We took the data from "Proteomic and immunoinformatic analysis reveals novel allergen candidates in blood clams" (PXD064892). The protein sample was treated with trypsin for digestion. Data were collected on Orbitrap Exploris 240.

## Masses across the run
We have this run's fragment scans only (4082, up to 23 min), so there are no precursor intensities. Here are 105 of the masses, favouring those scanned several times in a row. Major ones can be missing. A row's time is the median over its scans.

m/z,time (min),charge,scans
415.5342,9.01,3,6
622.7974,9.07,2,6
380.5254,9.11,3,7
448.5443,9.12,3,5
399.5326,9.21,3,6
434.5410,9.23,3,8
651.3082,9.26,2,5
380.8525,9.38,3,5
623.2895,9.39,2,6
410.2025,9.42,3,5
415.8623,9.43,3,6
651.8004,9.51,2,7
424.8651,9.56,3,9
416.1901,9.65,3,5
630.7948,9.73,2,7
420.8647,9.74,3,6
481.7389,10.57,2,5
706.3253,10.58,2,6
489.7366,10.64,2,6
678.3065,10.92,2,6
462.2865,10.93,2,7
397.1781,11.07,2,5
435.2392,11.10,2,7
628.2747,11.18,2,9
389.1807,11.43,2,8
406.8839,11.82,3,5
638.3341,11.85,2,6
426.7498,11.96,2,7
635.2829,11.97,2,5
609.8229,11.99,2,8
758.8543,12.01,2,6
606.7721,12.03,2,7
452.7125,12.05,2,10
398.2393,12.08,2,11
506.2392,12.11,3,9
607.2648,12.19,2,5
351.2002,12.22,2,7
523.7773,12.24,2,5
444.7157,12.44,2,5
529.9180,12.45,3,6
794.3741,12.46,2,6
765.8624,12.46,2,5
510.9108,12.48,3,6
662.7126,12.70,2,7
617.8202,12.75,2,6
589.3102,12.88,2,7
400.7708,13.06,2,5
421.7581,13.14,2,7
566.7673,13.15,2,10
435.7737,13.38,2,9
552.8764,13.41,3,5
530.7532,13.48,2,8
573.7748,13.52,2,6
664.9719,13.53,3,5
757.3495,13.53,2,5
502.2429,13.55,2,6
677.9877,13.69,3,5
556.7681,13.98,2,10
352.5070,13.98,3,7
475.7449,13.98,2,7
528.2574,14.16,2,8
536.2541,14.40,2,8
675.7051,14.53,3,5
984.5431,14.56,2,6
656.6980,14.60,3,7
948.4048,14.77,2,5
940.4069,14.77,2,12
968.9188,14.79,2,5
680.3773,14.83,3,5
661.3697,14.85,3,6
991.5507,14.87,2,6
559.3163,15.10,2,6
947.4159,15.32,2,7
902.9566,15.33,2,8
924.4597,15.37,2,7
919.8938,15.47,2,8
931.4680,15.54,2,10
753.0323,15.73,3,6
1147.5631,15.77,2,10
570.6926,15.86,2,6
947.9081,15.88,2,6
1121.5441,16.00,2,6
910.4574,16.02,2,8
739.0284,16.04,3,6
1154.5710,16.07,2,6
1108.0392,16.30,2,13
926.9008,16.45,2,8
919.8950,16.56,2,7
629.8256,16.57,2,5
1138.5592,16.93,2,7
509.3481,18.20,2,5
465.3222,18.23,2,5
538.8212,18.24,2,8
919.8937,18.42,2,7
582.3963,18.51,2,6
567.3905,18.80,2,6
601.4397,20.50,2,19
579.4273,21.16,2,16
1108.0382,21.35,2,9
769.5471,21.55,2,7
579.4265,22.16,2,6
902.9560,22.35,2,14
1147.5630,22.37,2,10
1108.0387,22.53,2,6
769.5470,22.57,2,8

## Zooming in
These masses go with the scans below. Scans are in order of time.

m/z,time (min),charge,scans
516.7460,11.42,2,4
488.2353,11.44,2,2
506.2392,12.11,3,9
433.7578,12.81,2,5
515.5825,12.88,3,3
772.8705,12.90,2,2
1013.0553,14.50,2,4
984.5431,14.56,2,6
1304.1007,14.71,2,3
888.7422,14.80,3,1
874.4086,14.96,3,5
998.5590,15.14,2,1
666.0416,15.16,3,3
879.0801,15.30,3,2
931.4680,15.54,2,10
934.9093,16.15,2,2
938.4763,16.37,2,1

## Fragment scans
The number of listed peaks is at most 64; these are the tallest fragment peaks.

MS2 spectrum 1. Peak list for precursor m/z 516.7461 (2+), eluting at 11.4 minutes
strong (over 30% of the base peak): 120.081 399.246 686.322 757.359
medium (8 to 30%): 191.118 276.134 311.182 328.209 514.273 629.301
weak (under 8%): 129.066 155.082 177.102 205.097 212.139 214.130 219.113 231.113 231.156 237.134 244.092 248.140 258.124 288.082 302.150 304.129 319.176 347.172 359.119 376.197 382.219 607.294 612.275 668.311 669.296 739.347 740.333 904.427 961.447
Rank 1: no confident match

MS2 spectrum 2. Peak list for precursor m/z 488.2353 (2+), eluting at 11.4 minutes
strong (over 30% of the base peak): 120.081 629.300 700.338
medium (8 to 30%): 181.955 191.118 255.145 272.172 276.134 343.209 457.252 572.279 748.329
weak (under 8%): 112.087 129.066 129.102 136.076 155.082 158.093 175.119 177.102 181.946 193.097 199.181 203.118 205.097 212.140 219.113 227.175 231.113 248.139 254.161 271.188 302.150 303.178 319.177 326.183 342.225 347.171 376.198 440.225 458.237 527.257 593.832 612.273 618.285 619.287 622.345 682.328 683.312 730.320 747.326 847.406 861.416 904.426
Rank 1: AGFAGNDAPR - 90%
Ion assignments: 175.119 = y1+, 272.172 = y2+, 343.209 = y3+, 458.237 = y4+, 572.279 = y5+, 629.300 = y6+, 700.338 = y7+, 847.406 = y8+, 904.426 = y9+, 129.066 = b2+, 276.134 = b3+, 347.171 = b4+, 158.093 = y1-NH3+, 254.161 = y2-H2O+, 255.145 = y2-NH3+, 326.183 = y3-NH3+, 440.225 = y4-H2O+, 612.273 = y6-NH3+, 682.328 = y7-H2O+, 683.312 = y7-NH3+, 248.139 = a3+, 319.177 = a4+, 177.102 = GF-CO internal, 191.118 = FA-CO internal, 205.097 = GF internal, 219.113 = FA internal, 112.087 = immonium R-NH3, 120.081 = immonium F

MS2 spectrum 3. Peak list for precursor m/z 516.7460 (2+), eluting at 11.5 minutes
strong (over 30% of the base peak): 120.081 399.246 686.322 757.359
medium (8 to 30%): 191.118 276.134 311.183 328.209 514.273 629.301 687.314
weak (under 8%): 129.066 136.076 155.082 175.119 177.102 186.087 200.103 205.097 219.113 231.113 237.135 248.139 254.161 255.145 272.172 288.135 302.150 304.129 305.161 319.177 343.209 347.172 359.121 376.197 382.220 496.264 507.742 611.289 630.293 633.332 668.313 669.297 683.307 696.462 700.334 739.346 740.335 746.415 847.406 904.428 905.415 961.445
Rank 1: unassigned

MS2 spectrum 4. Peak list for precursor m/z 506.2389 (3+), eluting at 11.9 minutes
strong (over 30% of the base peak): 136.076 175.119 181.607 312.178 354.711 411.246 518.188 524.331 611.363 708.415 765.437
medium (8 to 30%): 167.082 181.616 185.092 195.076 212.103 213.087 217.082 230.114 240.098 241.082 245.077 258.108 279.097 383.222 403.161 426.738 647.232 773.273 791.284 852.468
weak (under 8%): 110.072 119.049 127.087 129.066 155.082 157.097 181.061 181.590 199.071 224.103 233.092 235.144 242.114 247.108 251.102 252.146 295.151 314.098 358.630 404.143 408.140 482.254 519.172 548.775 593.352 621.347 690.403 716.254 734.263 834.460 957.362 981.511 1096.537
Rank 1: QEYDESGPSIVHR - 99%
Ion assignments: 175.119 = y1+, 312.178 = y2+, 411.246 = y3+, 524.331 = y4+, 611.363 = y5+, 708.415 = y6+, 354.711 = y6++, 765.437 = y7+, 383.222 = y7++, 852.468 = y8+, 426.738 = y8++, 981.511 = y9+, 1096.537 = y10+, 548.775 = y10++, 258.108 = b2+, 295.151 = y2-NH3+, 593.352 = y5-H2O+, 690.403 = y6-H2O+, 834.460 = y8-H2O+, 482.254 = y9-H2O++, 240.098 = b2-H2O+, 241.082 = b2-NH3+, 403.161 = b3-H2O+, 404.143 = b3-NH3+, 518.188 = b4-H2O+, 519.172 = b4-NH3+, 647.232 = b5-H2O+, 734.263 = b6-H2O+, 791.284 = b7-H2O+, 230.114 = a2+, 127.087 = GP-CO internal, 155.082 = GP internal, 157.097 = PS-CO internal, 167.082 = PS-H2O internal, 185.092 = PS internal, 199.071 = ES-H2O internal, 217.082 = ES internal, 224.103 = SGP-H2O internal, 242.114 = SGP internal, 245.077 = DE internal, 251.102 = YD-CO internal, 279.097 = YD internal, 408.140 = EYD internal, 110.072 = immonium H, 136.076 = immonium Y

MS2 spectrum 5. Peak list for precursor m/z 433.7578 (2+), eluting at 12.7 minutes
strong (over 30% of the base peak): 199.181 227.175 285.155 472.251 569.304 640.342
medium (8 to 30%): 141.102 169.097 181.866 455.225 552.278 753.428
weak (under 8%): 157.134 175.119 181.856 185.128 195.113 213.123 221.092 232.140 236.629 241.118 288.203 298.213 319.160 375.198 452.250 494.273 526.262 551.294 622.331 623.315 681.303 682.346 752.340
Rank 1: IIAPPERA - 99%
Ion assignments: 375.198 = y3+, 472.251 = y4+, 236.629 = y4++, 569.304 = y5+, 285.155 = y5++, 640.342 = y6+, 753.428 = y7+, 227.175 = b2+, 298.213 = b3+, 455.225 = y4-NH3+, 551.294 = y5-H2O+, 552.278 = y5-NH3+, 622.331 = y6-H2O+, 623.315 = y6-NH3+, 199.181 = a2+, 141.102 = AP-CO internal, 157.134 = IA-CO internal, 169.097 = AP internal, 185.128 = IA internal, 195.113 = PP internal

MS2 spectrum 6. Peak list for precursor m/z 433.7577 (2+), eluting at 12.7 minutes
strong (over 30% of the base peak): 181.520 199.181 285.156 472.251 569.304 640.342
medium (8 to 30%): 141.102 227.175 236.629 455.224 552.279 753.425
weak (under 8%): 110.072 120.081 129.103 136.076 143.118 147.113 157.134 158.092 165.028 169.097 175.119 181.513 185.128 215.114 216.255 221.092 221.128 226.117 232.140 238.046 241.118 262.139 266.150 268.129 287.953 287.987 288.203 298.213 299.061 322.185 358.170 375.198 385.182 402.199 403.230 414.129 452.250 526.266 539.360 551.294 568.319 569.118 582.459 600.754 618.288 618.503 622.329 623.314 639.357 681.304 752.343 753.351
Same precursor as scan 5 and at about the same time. The peaks in common include that scan's b3+, y3+, y4+, y4++, y5+, y5++, y6+ and y7+.
Rank 1: IIAPPERA - 99%
Ion assignments: 375.198 = y3+, 472.251 = y4+, 236.629 = y4++, 569.304 = y5+, 285.156 = y5++, 640.342 = y6+, 753.425 = y7+, 227.175 = b2+, 298.213 = b3+, 358.170 = y3-NH3+, 455.224 = y4-NH3+, 551.294 = y5-H2O+, 552.279 = y5-NH3+, 622.329 = y6-H2O+, 623.314 = y6-NH3+, 199.181 = a2+, 141.102 = AP-CO internal, 157.134 = IA-CO internal, 169.097 = AP internal, 185.128 = IA internal, 266.150 = APP internal

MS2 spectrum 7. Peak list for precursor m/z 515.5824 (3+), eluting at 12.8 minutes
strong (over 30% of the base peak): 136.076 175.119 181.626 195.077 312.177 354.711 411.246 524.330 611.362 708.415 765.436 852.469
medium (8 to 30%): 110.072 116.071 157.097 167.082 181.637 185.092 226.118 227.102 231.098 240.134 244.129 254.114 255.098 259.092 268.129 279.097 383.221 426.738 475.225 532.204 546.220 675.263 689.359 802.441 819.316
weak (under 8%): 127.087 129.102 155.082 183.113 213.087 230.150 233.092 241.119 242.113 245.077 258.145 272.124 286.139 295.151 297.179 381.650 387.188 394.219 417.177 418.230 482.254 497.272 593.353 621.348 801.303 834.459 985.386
Relative to scan 4, this peptide measures about 28.03 Da heavier. Shared peaks include that scan's y4+, y5+, y6+, y6++, y7+, y7++, y8+ and y8++. Moved by the same mass: scan 4's b2+ to 286.139.
Rank 1: [Dimethyl]-QEYDESGPSIVHR - 90%
Ion assignments: 175.119 = y1+, 312.177 = y2+, 411.246 = y3+, 524.330 = y4+, 611.362 = y5+, 708.415 = y6+, 354.711 = y6++, 765.436 = y7+, 383.221 = y7++, 852.469 = y8+, 426.738 = y8++, 157.097 = b1+, 286.139 = b2+, 295.151 = y2-NH3+, 394.219 = y3-NH3+, 593.353 = y5-H2O+, 297.179 = y5-H2O++, 834.459 = y8-H2O+, 482.254 = y9-H2O++, 268.129 = b2-H2O+, 546.220 = b4-H2O+, 675.263 = b5-H2O+, 819.316 = b7-H2O+, 129.102 = a1+, 258.145 = a2+, 127.087 = GP-CO internal, 155.082 = GP internal, 167.082 = PS-H2O internal, 185.092 = PS internal, 242.113 = SGP internal, 245.077 = DE internal, 279.097 = YD internal, 110.072 = immonium H, 136.076 = immonium Y

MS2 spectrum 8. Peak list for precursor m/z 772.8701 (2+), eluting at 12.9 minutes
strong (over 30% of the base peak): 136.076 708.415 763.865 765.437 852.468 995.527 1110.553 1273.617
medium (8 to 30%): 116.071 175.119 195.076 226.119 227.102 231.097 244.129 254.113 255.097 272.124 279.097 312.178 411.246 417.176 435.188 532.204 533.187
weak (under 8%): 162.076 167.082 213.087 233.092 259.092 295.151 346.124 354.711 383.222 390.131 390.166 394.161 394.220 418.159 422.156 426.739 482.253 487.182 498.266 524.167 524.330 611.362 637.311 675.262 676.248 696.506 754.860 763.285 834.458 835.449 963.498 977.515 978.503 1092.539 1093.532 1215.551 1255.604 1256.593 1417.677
Relative to scan 4, the neutral mass is about 28.03 Da heavier. Shared peaks include scan 4's y4+, y5+, y6+, y6++, y7+, y7++, y8+ and y8++.
Rank 1: QE[Methyl]YDE[Methyl]SGPSIVHR - 90%
Ion assignments: 175.119 = y1+, 312.178 = y2+, 411.246 = y3+, 524.330 = y4+, 611.362 = y5+, 708.415 = y6+, 354.711 = y6++, 765.437 = y7+, 383.222 = y7++, 852.468 = y8+, 426.739 = y8++, 995.527 = y9+, 498.266 = y9++, 1110.553 = y10+, 1273.617 = y11+, 637.311 = y11++, 272.124 = b2+, 435.188 = b3+, 295.151 = y2-NH3+, 394.220 = y3-NH3+, 834.458 = y8-H2O+, 835.449 = y8-NH3+, 977.515 = y9-H2O+, 978.503 = y9-NH3+, 1092.539 = y10-H2O+, 1093.532 = y10-NH3+, 1255.604 = y11-H2O+, 1256.593 = y11-NH3+, 254.113 = b2-H2O+, 255.097 = b2-NH3+, 417.176 = b3-H2O+, 418.159 = b3-NH3+, 532.204 = b4-H2O+, 533.187 = b4-NH3+, 675.262 = b5-H2O+, 676.248 = b5-NH3+, 1215.551 = b11-H2O+, 244.129 = a2+, 763.865 = prec-H2O++, 213.087 = E[Methyl]S-H2O internal, 231.097 = E[Methyl]S internal, 259.092 = DE[Methyl] internal, 279.097 = YD internal, 346.124 = DE[Methyl]S internal, 422.156 = E[Methyl]YD internal, 136.076 = immonium Y

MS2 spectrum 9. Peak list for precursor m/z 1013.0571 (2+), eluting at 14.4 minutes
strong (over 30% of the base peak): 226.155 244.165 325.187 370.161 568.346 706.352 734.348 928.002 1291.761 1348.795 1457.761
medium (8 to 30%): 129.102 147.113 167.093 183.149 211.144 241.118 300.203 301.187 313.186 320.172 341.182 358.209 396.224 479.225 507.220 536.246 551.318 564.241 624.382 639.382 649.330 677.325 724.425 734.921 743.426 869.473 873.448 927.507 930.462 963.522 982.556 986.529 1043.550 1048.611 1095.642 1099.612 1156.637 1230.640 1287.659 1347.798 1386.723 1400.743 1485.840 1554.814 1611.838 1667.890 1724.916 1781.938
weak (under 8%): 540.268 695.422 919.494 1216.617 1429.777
Rank 1: IAPEEH[Carbamidomethyl]PVLLTEAPLNPK - 75%; alternatively other - 25%
Ion assignments: 147.113 = y1+, 244.165 = y2+, 358.209 = y3+, 568.346 = y5+, 639.382 = y6+, 869.473 = y8+, 982.556 = y9+, 1095.642 = y10+, 1291.761 = y12+, 1485.840 = y13+, 743.426 = y13++, 540.268 = b5+, 734.348 = b6+, 930.462 = b8+, 1043.550 = b9+, 1156.637 = b10+, 1386.723 = b12+, 1457.761 = b13+, 1554.814 = b14+, 1667.890 = b15+, 1781.938 = b16+, 129.102 = y1-H2O+, 226.155 = y2-H2O+, 341.182 = y3-NH3+, 551.318 = y5-NH3+, 706.352 = a6+, 1429.777 = a13+, 183.149 = PL-CO internal, 211.144 = PL internal, 325.187 = PLN internal, 396.224 = APLN internal

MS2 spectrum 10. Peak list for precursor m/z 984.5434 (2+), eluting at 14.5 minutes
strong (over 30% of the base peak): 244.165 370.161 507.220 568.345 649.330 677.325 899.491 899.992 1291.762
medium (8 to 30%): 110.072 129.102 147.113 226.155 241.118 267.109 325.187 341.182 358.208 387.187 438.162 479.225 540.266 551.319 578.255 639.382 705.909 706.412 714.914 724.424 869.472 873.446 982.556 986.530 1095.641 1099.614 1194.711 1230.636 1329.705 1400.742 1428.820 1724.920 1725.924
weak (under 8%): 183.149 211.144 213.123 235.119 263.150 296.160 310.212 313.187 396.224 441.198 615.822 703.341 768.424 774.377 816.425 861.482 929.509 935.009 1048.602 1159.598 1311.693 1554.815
Rank 1: IAPEEHPVLLTEAPLNPK - 99%
Ion assignments: 147.113 = y1+, 244.165 = y2+, 358.208 = y3+, 568.345 = y5+, 639.382 = y6+, 768.424 = y7+, 869.472 = y8+, 982.556 = y9+, 1095.641 = y10+, 1194.711 = y11+, 1291.762 = y12+, 1428.820 = y13+, 714.914 = y13++, 540.266 = b5+, 677.325 = b6+, 774.377 = b7+, 873.446 = b8+, 986.530 = b9+, 1099.614 = b10+, 1329.705 = b12+, 1400.742 = b13+, 1724.920 = b16+, 129.102 = y1-H2O+, 226.155 = y2-H2O+, 341.182 = y3-NH3+, 551.319 = y5-NH3+, 705.909 = y13-H2O++, 1311.693 = b12-H2O+, 649.330 = a6+, 183.149 = PL-CO internal, 211.144 = PL internal, 235.119 = HP internal, 267.109 = EH internal, 310.212 = PVL internal, 325.187 = PLN internal, 396.224 = APLN internal, 110.072 = immonium H, 706.412 = y13-H2O++ iso1, 1725.924 = b16+ iso1

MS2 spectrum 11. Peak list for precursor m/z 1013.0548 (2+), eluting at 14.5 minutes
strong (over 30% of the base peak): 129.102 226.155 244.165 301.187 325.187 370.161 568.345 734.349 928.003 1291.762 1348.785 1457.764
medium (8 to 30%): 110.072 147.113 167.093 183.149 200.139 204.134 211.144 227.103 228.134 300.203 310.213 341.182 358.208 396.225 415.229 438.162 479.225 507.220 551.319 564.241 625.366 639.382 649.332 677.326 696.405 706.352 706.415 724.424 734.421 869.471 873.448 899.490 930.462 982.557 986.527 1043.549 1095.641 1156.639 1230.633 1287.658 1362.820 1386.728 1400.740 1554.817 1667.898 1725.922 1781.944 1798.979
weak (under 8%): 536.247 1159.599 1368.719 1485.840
Against scan 10, this peptide measures about 57.02 Da heavier. Shared peaks include that scan's y2+, y3+, y5+, y6+, y8+, y9+, y10+ and y12+. Moved by the same mass: scan 10's b6+ to 734.349, b8+ to 930.462, b9+ to 1043.549, b10+ to 1156.639, b12+ to 1386.728.
Rank 1: IAPEEH[Carbamidomethyl]PVLLTEAPLNPK - 60%; alternatively [Carbamidomethyl]-IAPEEHPVLLTEAPLNPK - 10%; alternatively other - 30%
Positional isomers that this scan does not fully resolve.
Ion assignments, assuming the first: 147.113 = y1+, 244.165 = y2+, 358.208 = y3+, 568.345 = y5+, 639.382 = y6+, 869.471 = y8+, 982.557 = y9+, 1095.641 = y10+, 1291.762 = y12+, 1485.840 = y13+, 734.349 = b6+, 930.462 = b8+, 1043.549 = b9+, 1156.639 = b10+, 1386.728 = b12+, 1457.764 = b13+, 1554.817 = b14+, 1667.898 = b15+, 1781.944 = b16+, 129.102 = y1-H2O+, 226.155 = y2-H2O+, 341.182 = y3-NH3+, 551.319 = y5-NH3+, 734.421 = y13-H2O++, 1725.922 = y15-H2O+, 1368.719 = b12-H2O+, 706.352 = a6+, 183.149 = PL-CO internal, 200.139 = LN-CO internal, 211.144 = PL internal, 227.103 = PE internal, 228.134 = LN internal, 310.213 = PVL internal, 325.187 = PLN internal, 396.225 = APLN internal, 110.072 = immonium H

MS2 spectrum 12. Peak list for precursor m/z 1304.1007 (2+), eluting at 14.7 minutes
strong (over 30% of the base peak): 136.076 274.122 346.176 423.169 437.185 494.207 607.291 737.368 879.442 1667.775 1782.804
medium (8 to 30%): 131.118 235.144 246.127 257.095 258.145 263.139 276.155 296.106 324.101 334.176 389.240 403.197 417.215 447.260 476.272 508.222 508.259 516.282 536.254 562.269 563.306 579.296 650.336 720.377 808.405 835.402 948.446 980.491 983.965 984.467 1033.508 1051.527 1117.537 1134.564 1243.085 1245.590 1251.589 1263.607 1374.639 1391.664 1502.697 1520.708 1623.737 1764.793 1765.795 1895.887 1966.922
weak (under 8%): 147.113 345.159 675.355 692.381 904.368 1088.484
Rank 1: LC[Carbamidomethyl]YVALDFEQEMQTAASSSSLEK - 99%
Ion assignments: 147.113 = y1+, 276.155 = y2+, 389.240 = y3+, 476.272 = y4+, 563.306 = y5+, 650.336 = y6+, 737.368 = y7+, 808.405 = y8+, 879.442 = y9+, 980.491 = y10+, 274.122 = b2+, 437.185 = b3+, 536.254 = b4+, 607.291 = b5+, 720.377 = b6+, 835.402 = b7+, 258.145 = y2-H2O+, 246.127 = a2+, 508.259 = a4+, 579.296 = a5+, 692.381 = a6+, 235.144 = YV-CO internal, 263.139 = YV internal, 296.106 = C[Carbamidomethyl]Y-CO internal, 324.101 = C[Carbamidomethyl]Y internal, 334.176 = YVA internal, 423.169 = C[Carbamidomethyl]YV internal, 447.260 = YVAL internal, 494.207 = C[Carbamidomethyl]YVA internal, 136.076 = immonium Y

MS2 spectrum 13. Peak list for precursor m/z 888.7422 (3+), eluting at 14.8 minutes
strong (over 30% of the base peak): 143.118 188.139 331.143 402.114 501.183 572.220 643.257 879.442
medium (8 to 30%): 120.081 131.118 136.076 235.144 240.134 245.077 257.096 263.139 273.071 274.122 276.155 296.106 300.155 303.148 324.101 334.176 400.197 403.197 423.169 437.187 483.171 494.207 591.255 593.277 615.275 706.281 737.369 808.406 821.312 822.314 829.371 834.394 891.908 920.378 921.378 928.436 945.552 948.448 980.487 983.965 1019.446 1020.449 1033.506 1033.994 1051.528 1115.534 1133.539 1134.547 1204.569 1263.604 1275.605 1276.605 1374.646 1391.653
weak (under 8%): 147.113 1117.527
Rank 1: [Carbamidomethyl]-LC[Carbamidomethyl]YVALDFEQEMQTAASSSSLEK - 30%; alternatively other - 70%
Ion assignments: 147.113 = y1+, 276.155 = y2+, 737.369 = y7+, 808.406 = y8+, 879.442 = y9+, 980.487 = y10+, 331.143 = b2+, 494.207 = b3+, 593.277 = b4+, 143.118 = a1+, 303.148 = a2+, 300.155 = ALD internal, 334.176 = YVA internal, 423.169 = C[Carbamidomethyl]YV internal, 120.081 = immonium F, 136.076 = immonium Y

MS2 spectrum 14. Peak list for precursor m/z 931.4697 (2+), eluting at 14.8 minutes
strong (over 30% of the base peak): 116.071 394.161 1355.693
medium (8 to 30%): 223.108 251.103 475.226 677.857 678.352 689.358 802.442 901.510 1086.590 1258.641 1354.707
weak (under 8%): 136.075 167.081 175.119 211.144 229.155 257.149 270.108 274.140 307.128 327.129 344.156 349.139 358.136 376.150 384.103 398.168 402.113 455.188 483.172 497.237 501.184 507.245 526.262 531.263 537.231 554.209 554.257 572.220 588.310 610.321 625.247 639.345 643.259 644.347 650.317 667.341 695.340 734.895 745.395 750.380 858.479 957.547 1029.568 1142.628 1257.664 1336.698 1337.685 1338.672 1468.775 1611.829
Rank 1: SYE[Methyl]LPDGQRITIGNER - 90%
Ion assignments: 175.119 = y1+, 475.226 = y4+, 588.310 = y5+, 689.358 = y6+, 802.442 = y7+, 1086.590 = y9+, 1258.641 = y11+, 1355.693 = y12+, 678.352 = y12++, 1468.775 = y13+, 734.895 = y13++, 1611.829 = y14+, 251.103 = b2+, 394.161 = b3+, 507.245 = b4+, 1337.685 = y12-H2O+, 1338.672 = y12-NH3+, 376.150 = b3-H2O+, 223.108 = a2+, 211.144 = LP internal, 229.155 = E[Methyl]L-CO internal, 257.149 = E[Methyl]L internal, 270.108 = PDG internal, 307.128 = YE[Methyl] internal, 398.168 = PDGQ internal, 136.075 = immonium Y

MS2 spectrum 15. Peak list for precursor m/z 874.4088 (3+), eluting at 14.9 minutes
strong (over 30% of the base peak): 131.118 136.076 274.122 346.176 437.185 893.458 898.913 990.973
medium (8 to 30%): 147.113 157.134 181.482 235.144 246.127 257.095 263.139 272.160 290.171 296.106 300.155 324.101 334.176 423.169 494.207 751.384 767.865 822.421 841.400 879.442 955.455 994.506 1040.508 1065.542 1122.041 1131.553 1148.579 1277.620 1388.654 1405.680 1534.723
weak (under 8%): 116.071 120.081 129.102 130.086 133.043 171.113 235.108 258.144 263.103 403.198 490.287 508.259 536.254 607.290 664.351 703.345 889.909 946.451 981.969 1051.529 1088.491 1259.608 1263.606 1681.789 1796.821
Against scan 12, this peptide measures about 14.02 Da heavier. Recurring here: scan 12's b2+, b3+, b4+, b5+ and y1+. Shifted by that mass: that scan's y2+ to 290.171, y4+ to 490.287, y6+ to 664.351, y7+ to 751.384, y8+ to 822.421.
Rank 1: LC[Carbamidomethyl]YVALDFEQEMQTAASSSSLE[Methyl]K - 90%
Ion assignments: 147.113 = y1+, 290.171 = y2+, 490.287 = y4+, 664.351 = y6+, 751.384 = y7+, 822.421 = y8+, 893.458 = y9+, 994.506 = y10+, 274.122 = b2+, 437.185 = b3+, 536.254 = b4+, 607.290 = b5+, 129.102 = y1-H2O+, 130.086 = y1-NH3+, 272.160 = y2-H2O+, 403.198 = y8-NH3++, 246.127 = a2+, 508.259 = a4+, 300.155 = ALD internal, 334.176 = YVA internal, 423.169 = C[Carbamidomethyl]YV internal, 494.207 = C[Carbamidomethyl]YVA internal, 120.081 = immonium F, 133.043 = immonium C(cam), 136.076 = immonium Y

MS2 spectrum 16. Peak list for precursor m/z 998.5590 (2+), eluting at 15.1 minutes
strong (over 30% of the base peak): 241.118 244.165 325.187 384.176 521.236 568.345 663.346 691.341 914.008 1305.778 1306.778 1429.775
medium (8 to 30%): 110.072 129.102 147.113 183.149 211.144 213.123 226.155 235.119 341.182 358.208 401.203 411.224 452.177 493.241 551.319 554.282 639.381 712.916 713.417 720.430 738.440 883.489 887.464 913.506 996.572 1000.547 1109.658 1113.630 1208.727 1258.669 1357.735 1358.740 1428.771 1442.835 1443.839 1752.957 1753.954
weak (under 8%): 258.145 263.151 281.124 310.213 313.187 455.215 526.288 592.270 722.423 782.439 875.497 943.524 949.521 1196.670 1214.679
Relative to scan 10, this peptide measures about 28.03 Da heavier. Recurring here: scan 10's y1+, y2+, y3+, y5+ and y6+. Shifted by that mass: scan 10's b12+ to 1357.735, b13+ to 1428.771, b16+ to 1752.957.
Rank 1: IAPEE[Methyl]HPVLLTE[Methyl]APLNPK - 80%; alternatively IAPE[Methyl]EHPVLLTE[Methyl]APLNPK - 5%
Positional isomers that this scan does not fully resolve.
Ion assignments, assuming the first: 147.113 = y1+, 244.165 = y2+, 358.208 = y3+, 568.345 = y5+, 639.381 = y6+, 782.439 = y7+, 883.489 = y8+, 996.572 = y9+, 1109.658 = y10+, 1208.727 = y11+, 1305.778 = y12+, 1442.835 = y13+, 411.224 = b4+, 554.282 = b5+, 691.341 = b6+, 887.464 = b8+, 1000.547 = b9+, 1113.630 = b10+, 1214.679 = b11+, 1357.735 = b12+, 1428.771 = b13+, 1752.957 = b16+, 129.102 = y1-H2O+, 226.155 = y2-H2O+, 341.182 = y3-NH3+, 551.319 = y5-NH3+, 712.916 = y13-H2O++, 1196.670 = b11-H2O+, 526.288 = a5+, 663.346 = a6+, 183.149 = PL-CO internal, 211.144 = PL internal, 235.119 = HP internal, 281.124 = E[Methyl]H internal, 310.213 = PVL internal, 325.187 = PLN internal, 110.072 = immonium H, 713.417 = y13-H2O++ iso1, 1306.778 = y12+ iso1, 1358.740 = b12+ iso1, 1429.775 = b13+ iso1, 1443.839 = y13+ iso1, 1753.954 = b16+ iso1

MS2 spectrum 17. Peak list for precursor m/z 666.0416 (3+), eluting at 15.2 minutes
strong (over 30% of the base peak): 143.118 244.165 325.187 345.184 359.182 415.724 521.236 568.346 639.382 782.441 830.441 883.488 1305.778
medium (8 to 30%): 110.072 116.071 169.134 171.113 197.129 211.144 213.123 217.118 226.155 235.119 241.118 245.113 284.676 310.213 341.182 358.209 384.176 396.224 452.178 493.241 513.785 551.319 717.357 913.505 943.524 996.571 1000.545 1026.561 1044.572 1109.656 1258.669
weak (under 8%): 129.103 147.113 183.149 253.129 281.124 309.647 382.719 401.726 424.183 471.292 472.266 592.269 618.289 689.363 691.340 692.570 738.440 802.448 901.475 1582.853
Rank 1: IAPE[Methyl]EHPVLLTE[Methyl]APLNPK - 45%; alternatively IAPEE[Methyl]HPVLLTE[Methyl]APLNPK - 40%; alternatively other - 15%
Positional isomers that this scan does not fully resolve.
Ion assignments, assuming the first: 147.113 = y1+, 244.165 = y2+, 358.209 = y3+, 471.292 = y4+, 568.346 = y5+, 284.676 = y5++, 639.382 = y6+, 782.441 = y7+, 883.488 = y8+, 996.571 = y9+, 1109.656 = y10+, 1305.778 = y12+, 691.340 = b6+, 1000.545 = b9+, 129.103 = y1-H2O+, 226.155 = y2-H2O+, 341.182 = y3-NH3+, 551.319 = y5-NH3+, 382.719 = y7-H2O++, 310.213 = PVL internal, 325.187 = PLN internal, 396.224 = APLN internal, 110.072 = immonium H

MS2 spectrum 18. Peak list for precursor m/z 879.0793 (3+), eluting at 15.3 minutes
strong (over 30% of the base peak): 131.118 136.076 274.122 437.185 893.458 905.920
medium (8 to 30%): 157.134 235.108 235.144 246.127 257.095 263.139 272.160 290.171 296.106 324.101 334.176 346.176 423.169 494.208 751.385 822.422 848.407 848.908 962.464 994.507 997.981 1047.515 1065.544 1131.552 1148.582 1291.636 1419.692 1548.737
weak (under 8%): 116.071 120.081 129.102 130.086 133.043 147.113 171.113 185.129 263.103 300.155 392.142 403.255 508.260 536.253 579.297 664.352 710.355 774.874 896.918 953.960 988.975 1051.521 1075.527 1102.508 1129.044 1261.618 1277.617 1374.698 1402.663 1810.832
Rank 1: unassigned

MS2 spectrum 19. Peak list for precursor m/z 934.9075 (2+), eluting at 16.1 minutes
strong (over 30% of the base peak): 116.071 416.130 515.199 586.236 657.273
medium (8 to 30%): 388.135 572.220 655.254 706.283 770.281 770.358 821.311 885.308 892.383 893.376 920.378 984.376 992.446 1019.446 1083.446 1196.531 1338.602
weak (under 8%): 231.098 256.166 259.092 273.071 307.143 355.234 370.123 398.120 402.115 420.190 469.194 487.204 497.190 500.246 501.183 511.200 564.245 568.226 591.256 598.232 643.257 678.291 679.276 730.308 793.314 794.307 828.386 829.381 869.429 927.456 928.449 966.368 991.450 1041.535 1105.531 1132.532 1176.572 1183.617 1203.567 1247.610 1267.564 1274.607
Rank 1: GDEDIAALVVDN[Deamidated]GSGM[Oxidation]C[Carbamidomethyl]K with an M+1 precursor - 30%; alternatively other - 70%
Ion assignments: 307.143 = y2+, 511.200 = y4+, 598.232 = y5+, 655.254 = y6+, 770.281 = y7+, 885.308 = y8+, 984.376 = y9+, 1083.446 = y10+, 1196.531 = y11+, 1267.564 = y12+, 1338.602 = y13+, 591.256 = y6-CH4SO+, 706.283 = y7-CH4SO+, 821.311 = y8-CH4SO+, 920.378 = y9-CH4SO+, 966.368 = y9-H2O+, 1019.446 = y10-CH4SO+, 1132.532 = y11-CH4SO+, 1203.567 = y12-CH4SO+, 1274.607 = y13-CH4SO+

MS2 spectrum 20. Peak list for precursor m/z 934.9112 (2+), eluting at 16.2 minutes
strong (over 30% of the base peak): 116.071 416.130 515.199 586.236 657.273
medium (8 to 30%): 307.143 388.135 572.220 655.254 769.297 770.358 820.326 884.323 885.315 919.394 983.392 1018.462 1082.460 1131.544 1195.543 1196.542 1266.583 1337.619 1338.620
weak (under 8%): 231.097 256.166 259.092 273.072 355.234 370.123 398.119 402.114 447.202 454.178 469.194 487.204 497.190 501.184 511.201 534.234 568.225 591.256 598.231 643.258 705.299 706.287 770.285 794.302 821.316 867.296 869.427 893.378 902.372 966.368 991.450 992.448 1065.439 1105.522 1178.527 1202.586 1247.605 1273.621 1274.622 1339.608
Rank 1: GDEDIAALVVDNGSGM[Oxidation]C[Carbamidomethyl]K with an M+2 precursor - 55%; alternatively ADEDVAALVVDNGSGM[Oxidation]C[Carbamidomethyl]K with an M+2 precursor - 30%; alternatively GDEEVAALVVDNGSGM[Oxidation]C[Carbamidomethyl]K with an M+2 precursor - 5%
Different peptides fit this precursor.
Ion assignments, assuming the first: 307.143 = y2+, 454.178 = y3+, 511.201 = y4+, 598.231 = y5+, 655.254 = y6+, 769.297 = y7+, 884.323 = y8+, 983.392 = y9+, 1082.460 = y10+, 1195.543 = y11+, 1266.583 = y12+, 1337.619 = y13+, 447.202 = y4-CH4SO+, 534.234 = y5-CH4SO+, 591.256 = y6-CH4SO+, 705.299 = y7-CH4SO+, 820.326 = y8-CH4SO+, 867.296 = y8-NH3+, 919.394 = y9-CH4SO+, 966.368 = y9-NH3+, 1018.462 = y10-CH4SO+, 1065.439 = y10-NH3+, 1131.544 = y11-CH4SO+, 1178.527 = y11-NH3+, 1202.586 = y12-CH4SO+, 1273.621 = y13-CH4SO+, 1338.620 = b14-H2O+, 1339.608 = b14-NH3+, 256.166 = IAA internal, 355.234 = AALV internal, 1196.542 = y11+ iso1, 1274.622 = y13-CH4SO+ iso1

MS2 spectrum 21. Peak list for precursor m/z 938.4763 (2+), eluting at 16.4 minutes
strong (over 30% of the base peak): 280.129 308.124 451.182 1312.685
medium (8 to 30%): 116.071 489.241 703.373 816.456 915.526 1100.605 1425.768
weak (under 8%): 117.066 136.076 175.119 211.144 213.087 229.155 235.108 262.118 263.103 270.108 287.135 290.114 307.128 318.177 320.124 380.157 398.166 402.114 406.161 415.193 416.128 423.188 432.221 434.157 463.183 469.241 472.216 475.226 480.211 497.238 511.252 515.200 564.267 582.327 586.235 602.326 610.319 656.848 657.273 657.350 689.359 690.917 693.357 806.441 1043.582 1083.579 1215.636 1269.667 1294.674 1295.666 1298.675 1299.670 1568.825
Rank 1: SYELPD[Methyl]GQRITIGNE[Methyl]R - 40%; alternatively SYE[Methyl]LPDGQRITIGNE[Methyl]R - 20%; alternatively SYELPDGQR[Methyl]ITIGNE[Methyl]R - 5%; alternatively other - 35%
Positional isomers that this scan does not fully resolve.
Ion assignments, assuming the first: 175.119 = y1+, 318.177 = y2+, 432.221 = y3+, 489.241 = y4+, 602.326 = y5+, 703.373 = y6+, 816.456 = y7+, 415.193 = y3-NH3+, 472.216 = y4-NH3+, 136.076 = immonium Y

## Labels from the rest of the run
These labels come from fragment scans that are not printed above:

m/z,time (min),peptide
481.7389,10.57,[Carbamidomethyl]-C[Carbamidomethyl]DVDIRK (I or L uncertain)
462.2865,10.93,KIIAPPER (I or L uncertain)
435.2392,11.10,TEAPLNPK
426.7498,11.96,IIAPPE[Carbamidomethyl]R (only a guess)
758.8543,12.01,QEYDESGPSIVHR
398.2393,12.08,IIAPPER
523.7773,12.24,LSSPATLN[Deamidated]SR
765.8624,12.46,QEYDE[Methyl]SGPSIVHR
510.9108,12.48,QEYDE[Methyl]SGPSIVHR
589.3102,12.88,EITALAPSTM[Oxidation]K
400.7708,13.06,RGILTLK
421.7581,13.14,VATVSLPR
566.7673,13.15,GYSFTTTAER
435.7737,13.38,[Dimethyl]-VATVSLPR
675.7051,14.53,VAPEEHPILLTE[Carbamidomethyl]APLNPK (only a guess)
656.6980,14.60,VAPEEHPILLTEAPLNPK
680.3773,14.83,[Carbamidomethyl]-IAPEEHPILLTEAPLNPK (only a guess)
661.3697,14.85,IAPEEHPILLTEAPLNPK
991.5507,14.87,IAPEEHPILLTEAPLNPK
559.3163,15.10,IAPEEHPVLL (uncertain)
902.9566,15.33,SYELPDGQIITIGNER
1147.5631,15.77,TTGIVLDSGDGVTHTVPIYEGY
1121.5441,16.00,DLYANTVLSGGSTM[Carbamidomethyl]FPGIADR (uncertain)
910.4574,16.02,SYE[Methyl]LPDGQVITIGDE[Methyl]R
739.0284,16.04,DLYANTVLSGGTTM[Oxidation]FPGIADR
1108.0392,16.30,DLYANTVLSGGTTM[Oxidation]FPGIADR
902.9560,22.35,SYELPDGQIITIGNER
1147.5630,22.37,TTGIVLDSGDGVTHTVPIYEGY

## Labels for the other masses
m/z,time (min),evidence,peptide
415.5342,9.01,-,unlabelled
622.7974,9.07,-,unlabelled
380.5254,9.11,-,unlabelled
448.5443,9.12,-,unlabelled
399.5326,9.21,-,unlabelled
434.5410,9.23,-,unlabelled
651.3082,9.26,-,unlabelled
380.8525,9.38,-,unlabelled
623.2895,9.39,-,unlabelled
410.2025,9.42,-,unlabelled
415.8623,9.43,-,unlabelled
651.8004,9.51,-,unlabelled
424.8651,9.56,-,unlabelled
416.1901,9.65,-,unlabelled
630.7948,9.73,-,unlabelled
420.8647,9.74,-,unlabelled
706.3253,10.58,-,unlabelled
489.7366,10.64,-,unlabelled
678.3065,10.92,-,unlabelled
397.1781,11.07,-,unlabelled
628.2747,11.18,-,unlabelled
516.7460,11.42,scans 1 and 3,unlabelled
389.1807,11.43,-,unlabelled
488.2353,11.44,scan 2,AGFAGNDAPR
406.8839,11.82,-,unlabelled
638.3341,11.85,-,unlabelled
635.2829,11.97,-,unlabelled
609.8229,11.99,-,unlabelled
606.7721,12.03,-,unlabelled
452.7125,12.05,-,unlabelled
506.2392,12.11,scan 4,QEYDESGPSIVHR
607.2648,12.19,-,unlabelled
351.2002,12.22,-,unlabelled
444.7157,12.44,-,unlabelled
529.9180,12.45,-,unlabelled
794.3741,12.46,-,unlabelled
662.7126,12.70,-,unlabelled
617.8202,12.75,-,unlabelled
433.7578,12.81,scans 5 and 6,IIAPPERA
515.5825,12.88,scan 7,[Dimethyl]-QEYDESGPSIVHR
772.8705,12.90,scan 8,QE[Methyl]YDE[Methyl]SGPSIVHR
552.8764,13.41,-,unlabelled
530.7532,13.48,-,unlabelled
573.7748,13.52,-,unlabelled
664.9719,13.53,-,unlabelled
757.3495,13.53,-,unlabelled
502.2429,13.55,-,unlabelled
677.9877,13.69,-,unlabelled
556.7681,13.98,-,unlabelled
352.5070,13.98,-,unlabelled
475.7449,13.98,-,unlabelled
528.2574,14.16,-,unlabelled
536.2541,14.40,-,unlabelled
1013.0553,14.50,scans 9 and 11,IAPEEH[Carbamidomethyl]PVLLTEAPLNPK (uncertain)
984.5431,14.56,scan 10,IAPEEHPVLLTEAPLNPK
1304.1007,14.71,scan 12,LC[Carbamidomethyl]YVALDFEQEMQTAASSSSLEK
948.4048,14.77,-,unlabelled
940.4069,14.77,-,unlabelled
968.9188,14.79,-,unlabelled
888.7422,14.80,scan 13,[Carbamidomethyl]-LC[Carbamidomethyl]YVALDFEQEMQTAASSSSLEK (only a guess)
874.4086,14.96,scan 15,LC[Carbamidomethyl]YVALDFEQEMQTAASSSSLE[Methyl]K
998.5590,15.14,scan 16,IAPEE[Methyl]HPVLLTE[Methyl]APLNPK (site uncertain)
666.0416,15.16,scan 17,IAPE[Methyl]EHPVLLTE[Methyl]APLNPK (site uncertain)
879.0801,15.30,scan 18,unlabelled
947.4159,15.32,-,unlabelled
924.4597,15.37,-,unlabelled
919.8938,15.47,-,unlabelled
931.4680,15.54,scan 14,SYE[Methyl]LPDGQRITIGNER
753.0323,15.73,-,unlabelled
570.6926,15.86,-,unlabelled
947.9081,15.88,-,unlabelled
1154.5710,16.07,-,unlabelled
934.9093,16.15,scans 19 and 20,GDEDIAALVVDNGSGM[Oxidation]C[Carbamidomethyl]K with an M+2 precursor (uncertain)
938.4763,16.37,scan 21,SYELPD[Methyl]GQRITIGNE[Methyl]R (only a guess)
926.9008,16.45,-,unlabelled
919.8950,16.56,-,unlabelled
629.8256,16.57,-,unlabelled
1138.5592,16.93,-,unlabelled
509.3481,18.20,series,"probably an ethoxylated polymer, one of a series 44.026 Da apart in neutral mass"
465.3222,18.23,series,"probably an ethoxylated polymer, one of a series 44.026 Da apart in neutral mass"
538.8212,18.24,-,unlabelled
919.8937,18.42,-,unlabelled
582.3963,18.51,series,"probably an ethoxylated polymer, one of a series 44.026 Da apart in neutral mass"
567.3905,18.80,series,"probably an ethoxylated polymer, one of a series 44.026 Da apart in neutral mass"
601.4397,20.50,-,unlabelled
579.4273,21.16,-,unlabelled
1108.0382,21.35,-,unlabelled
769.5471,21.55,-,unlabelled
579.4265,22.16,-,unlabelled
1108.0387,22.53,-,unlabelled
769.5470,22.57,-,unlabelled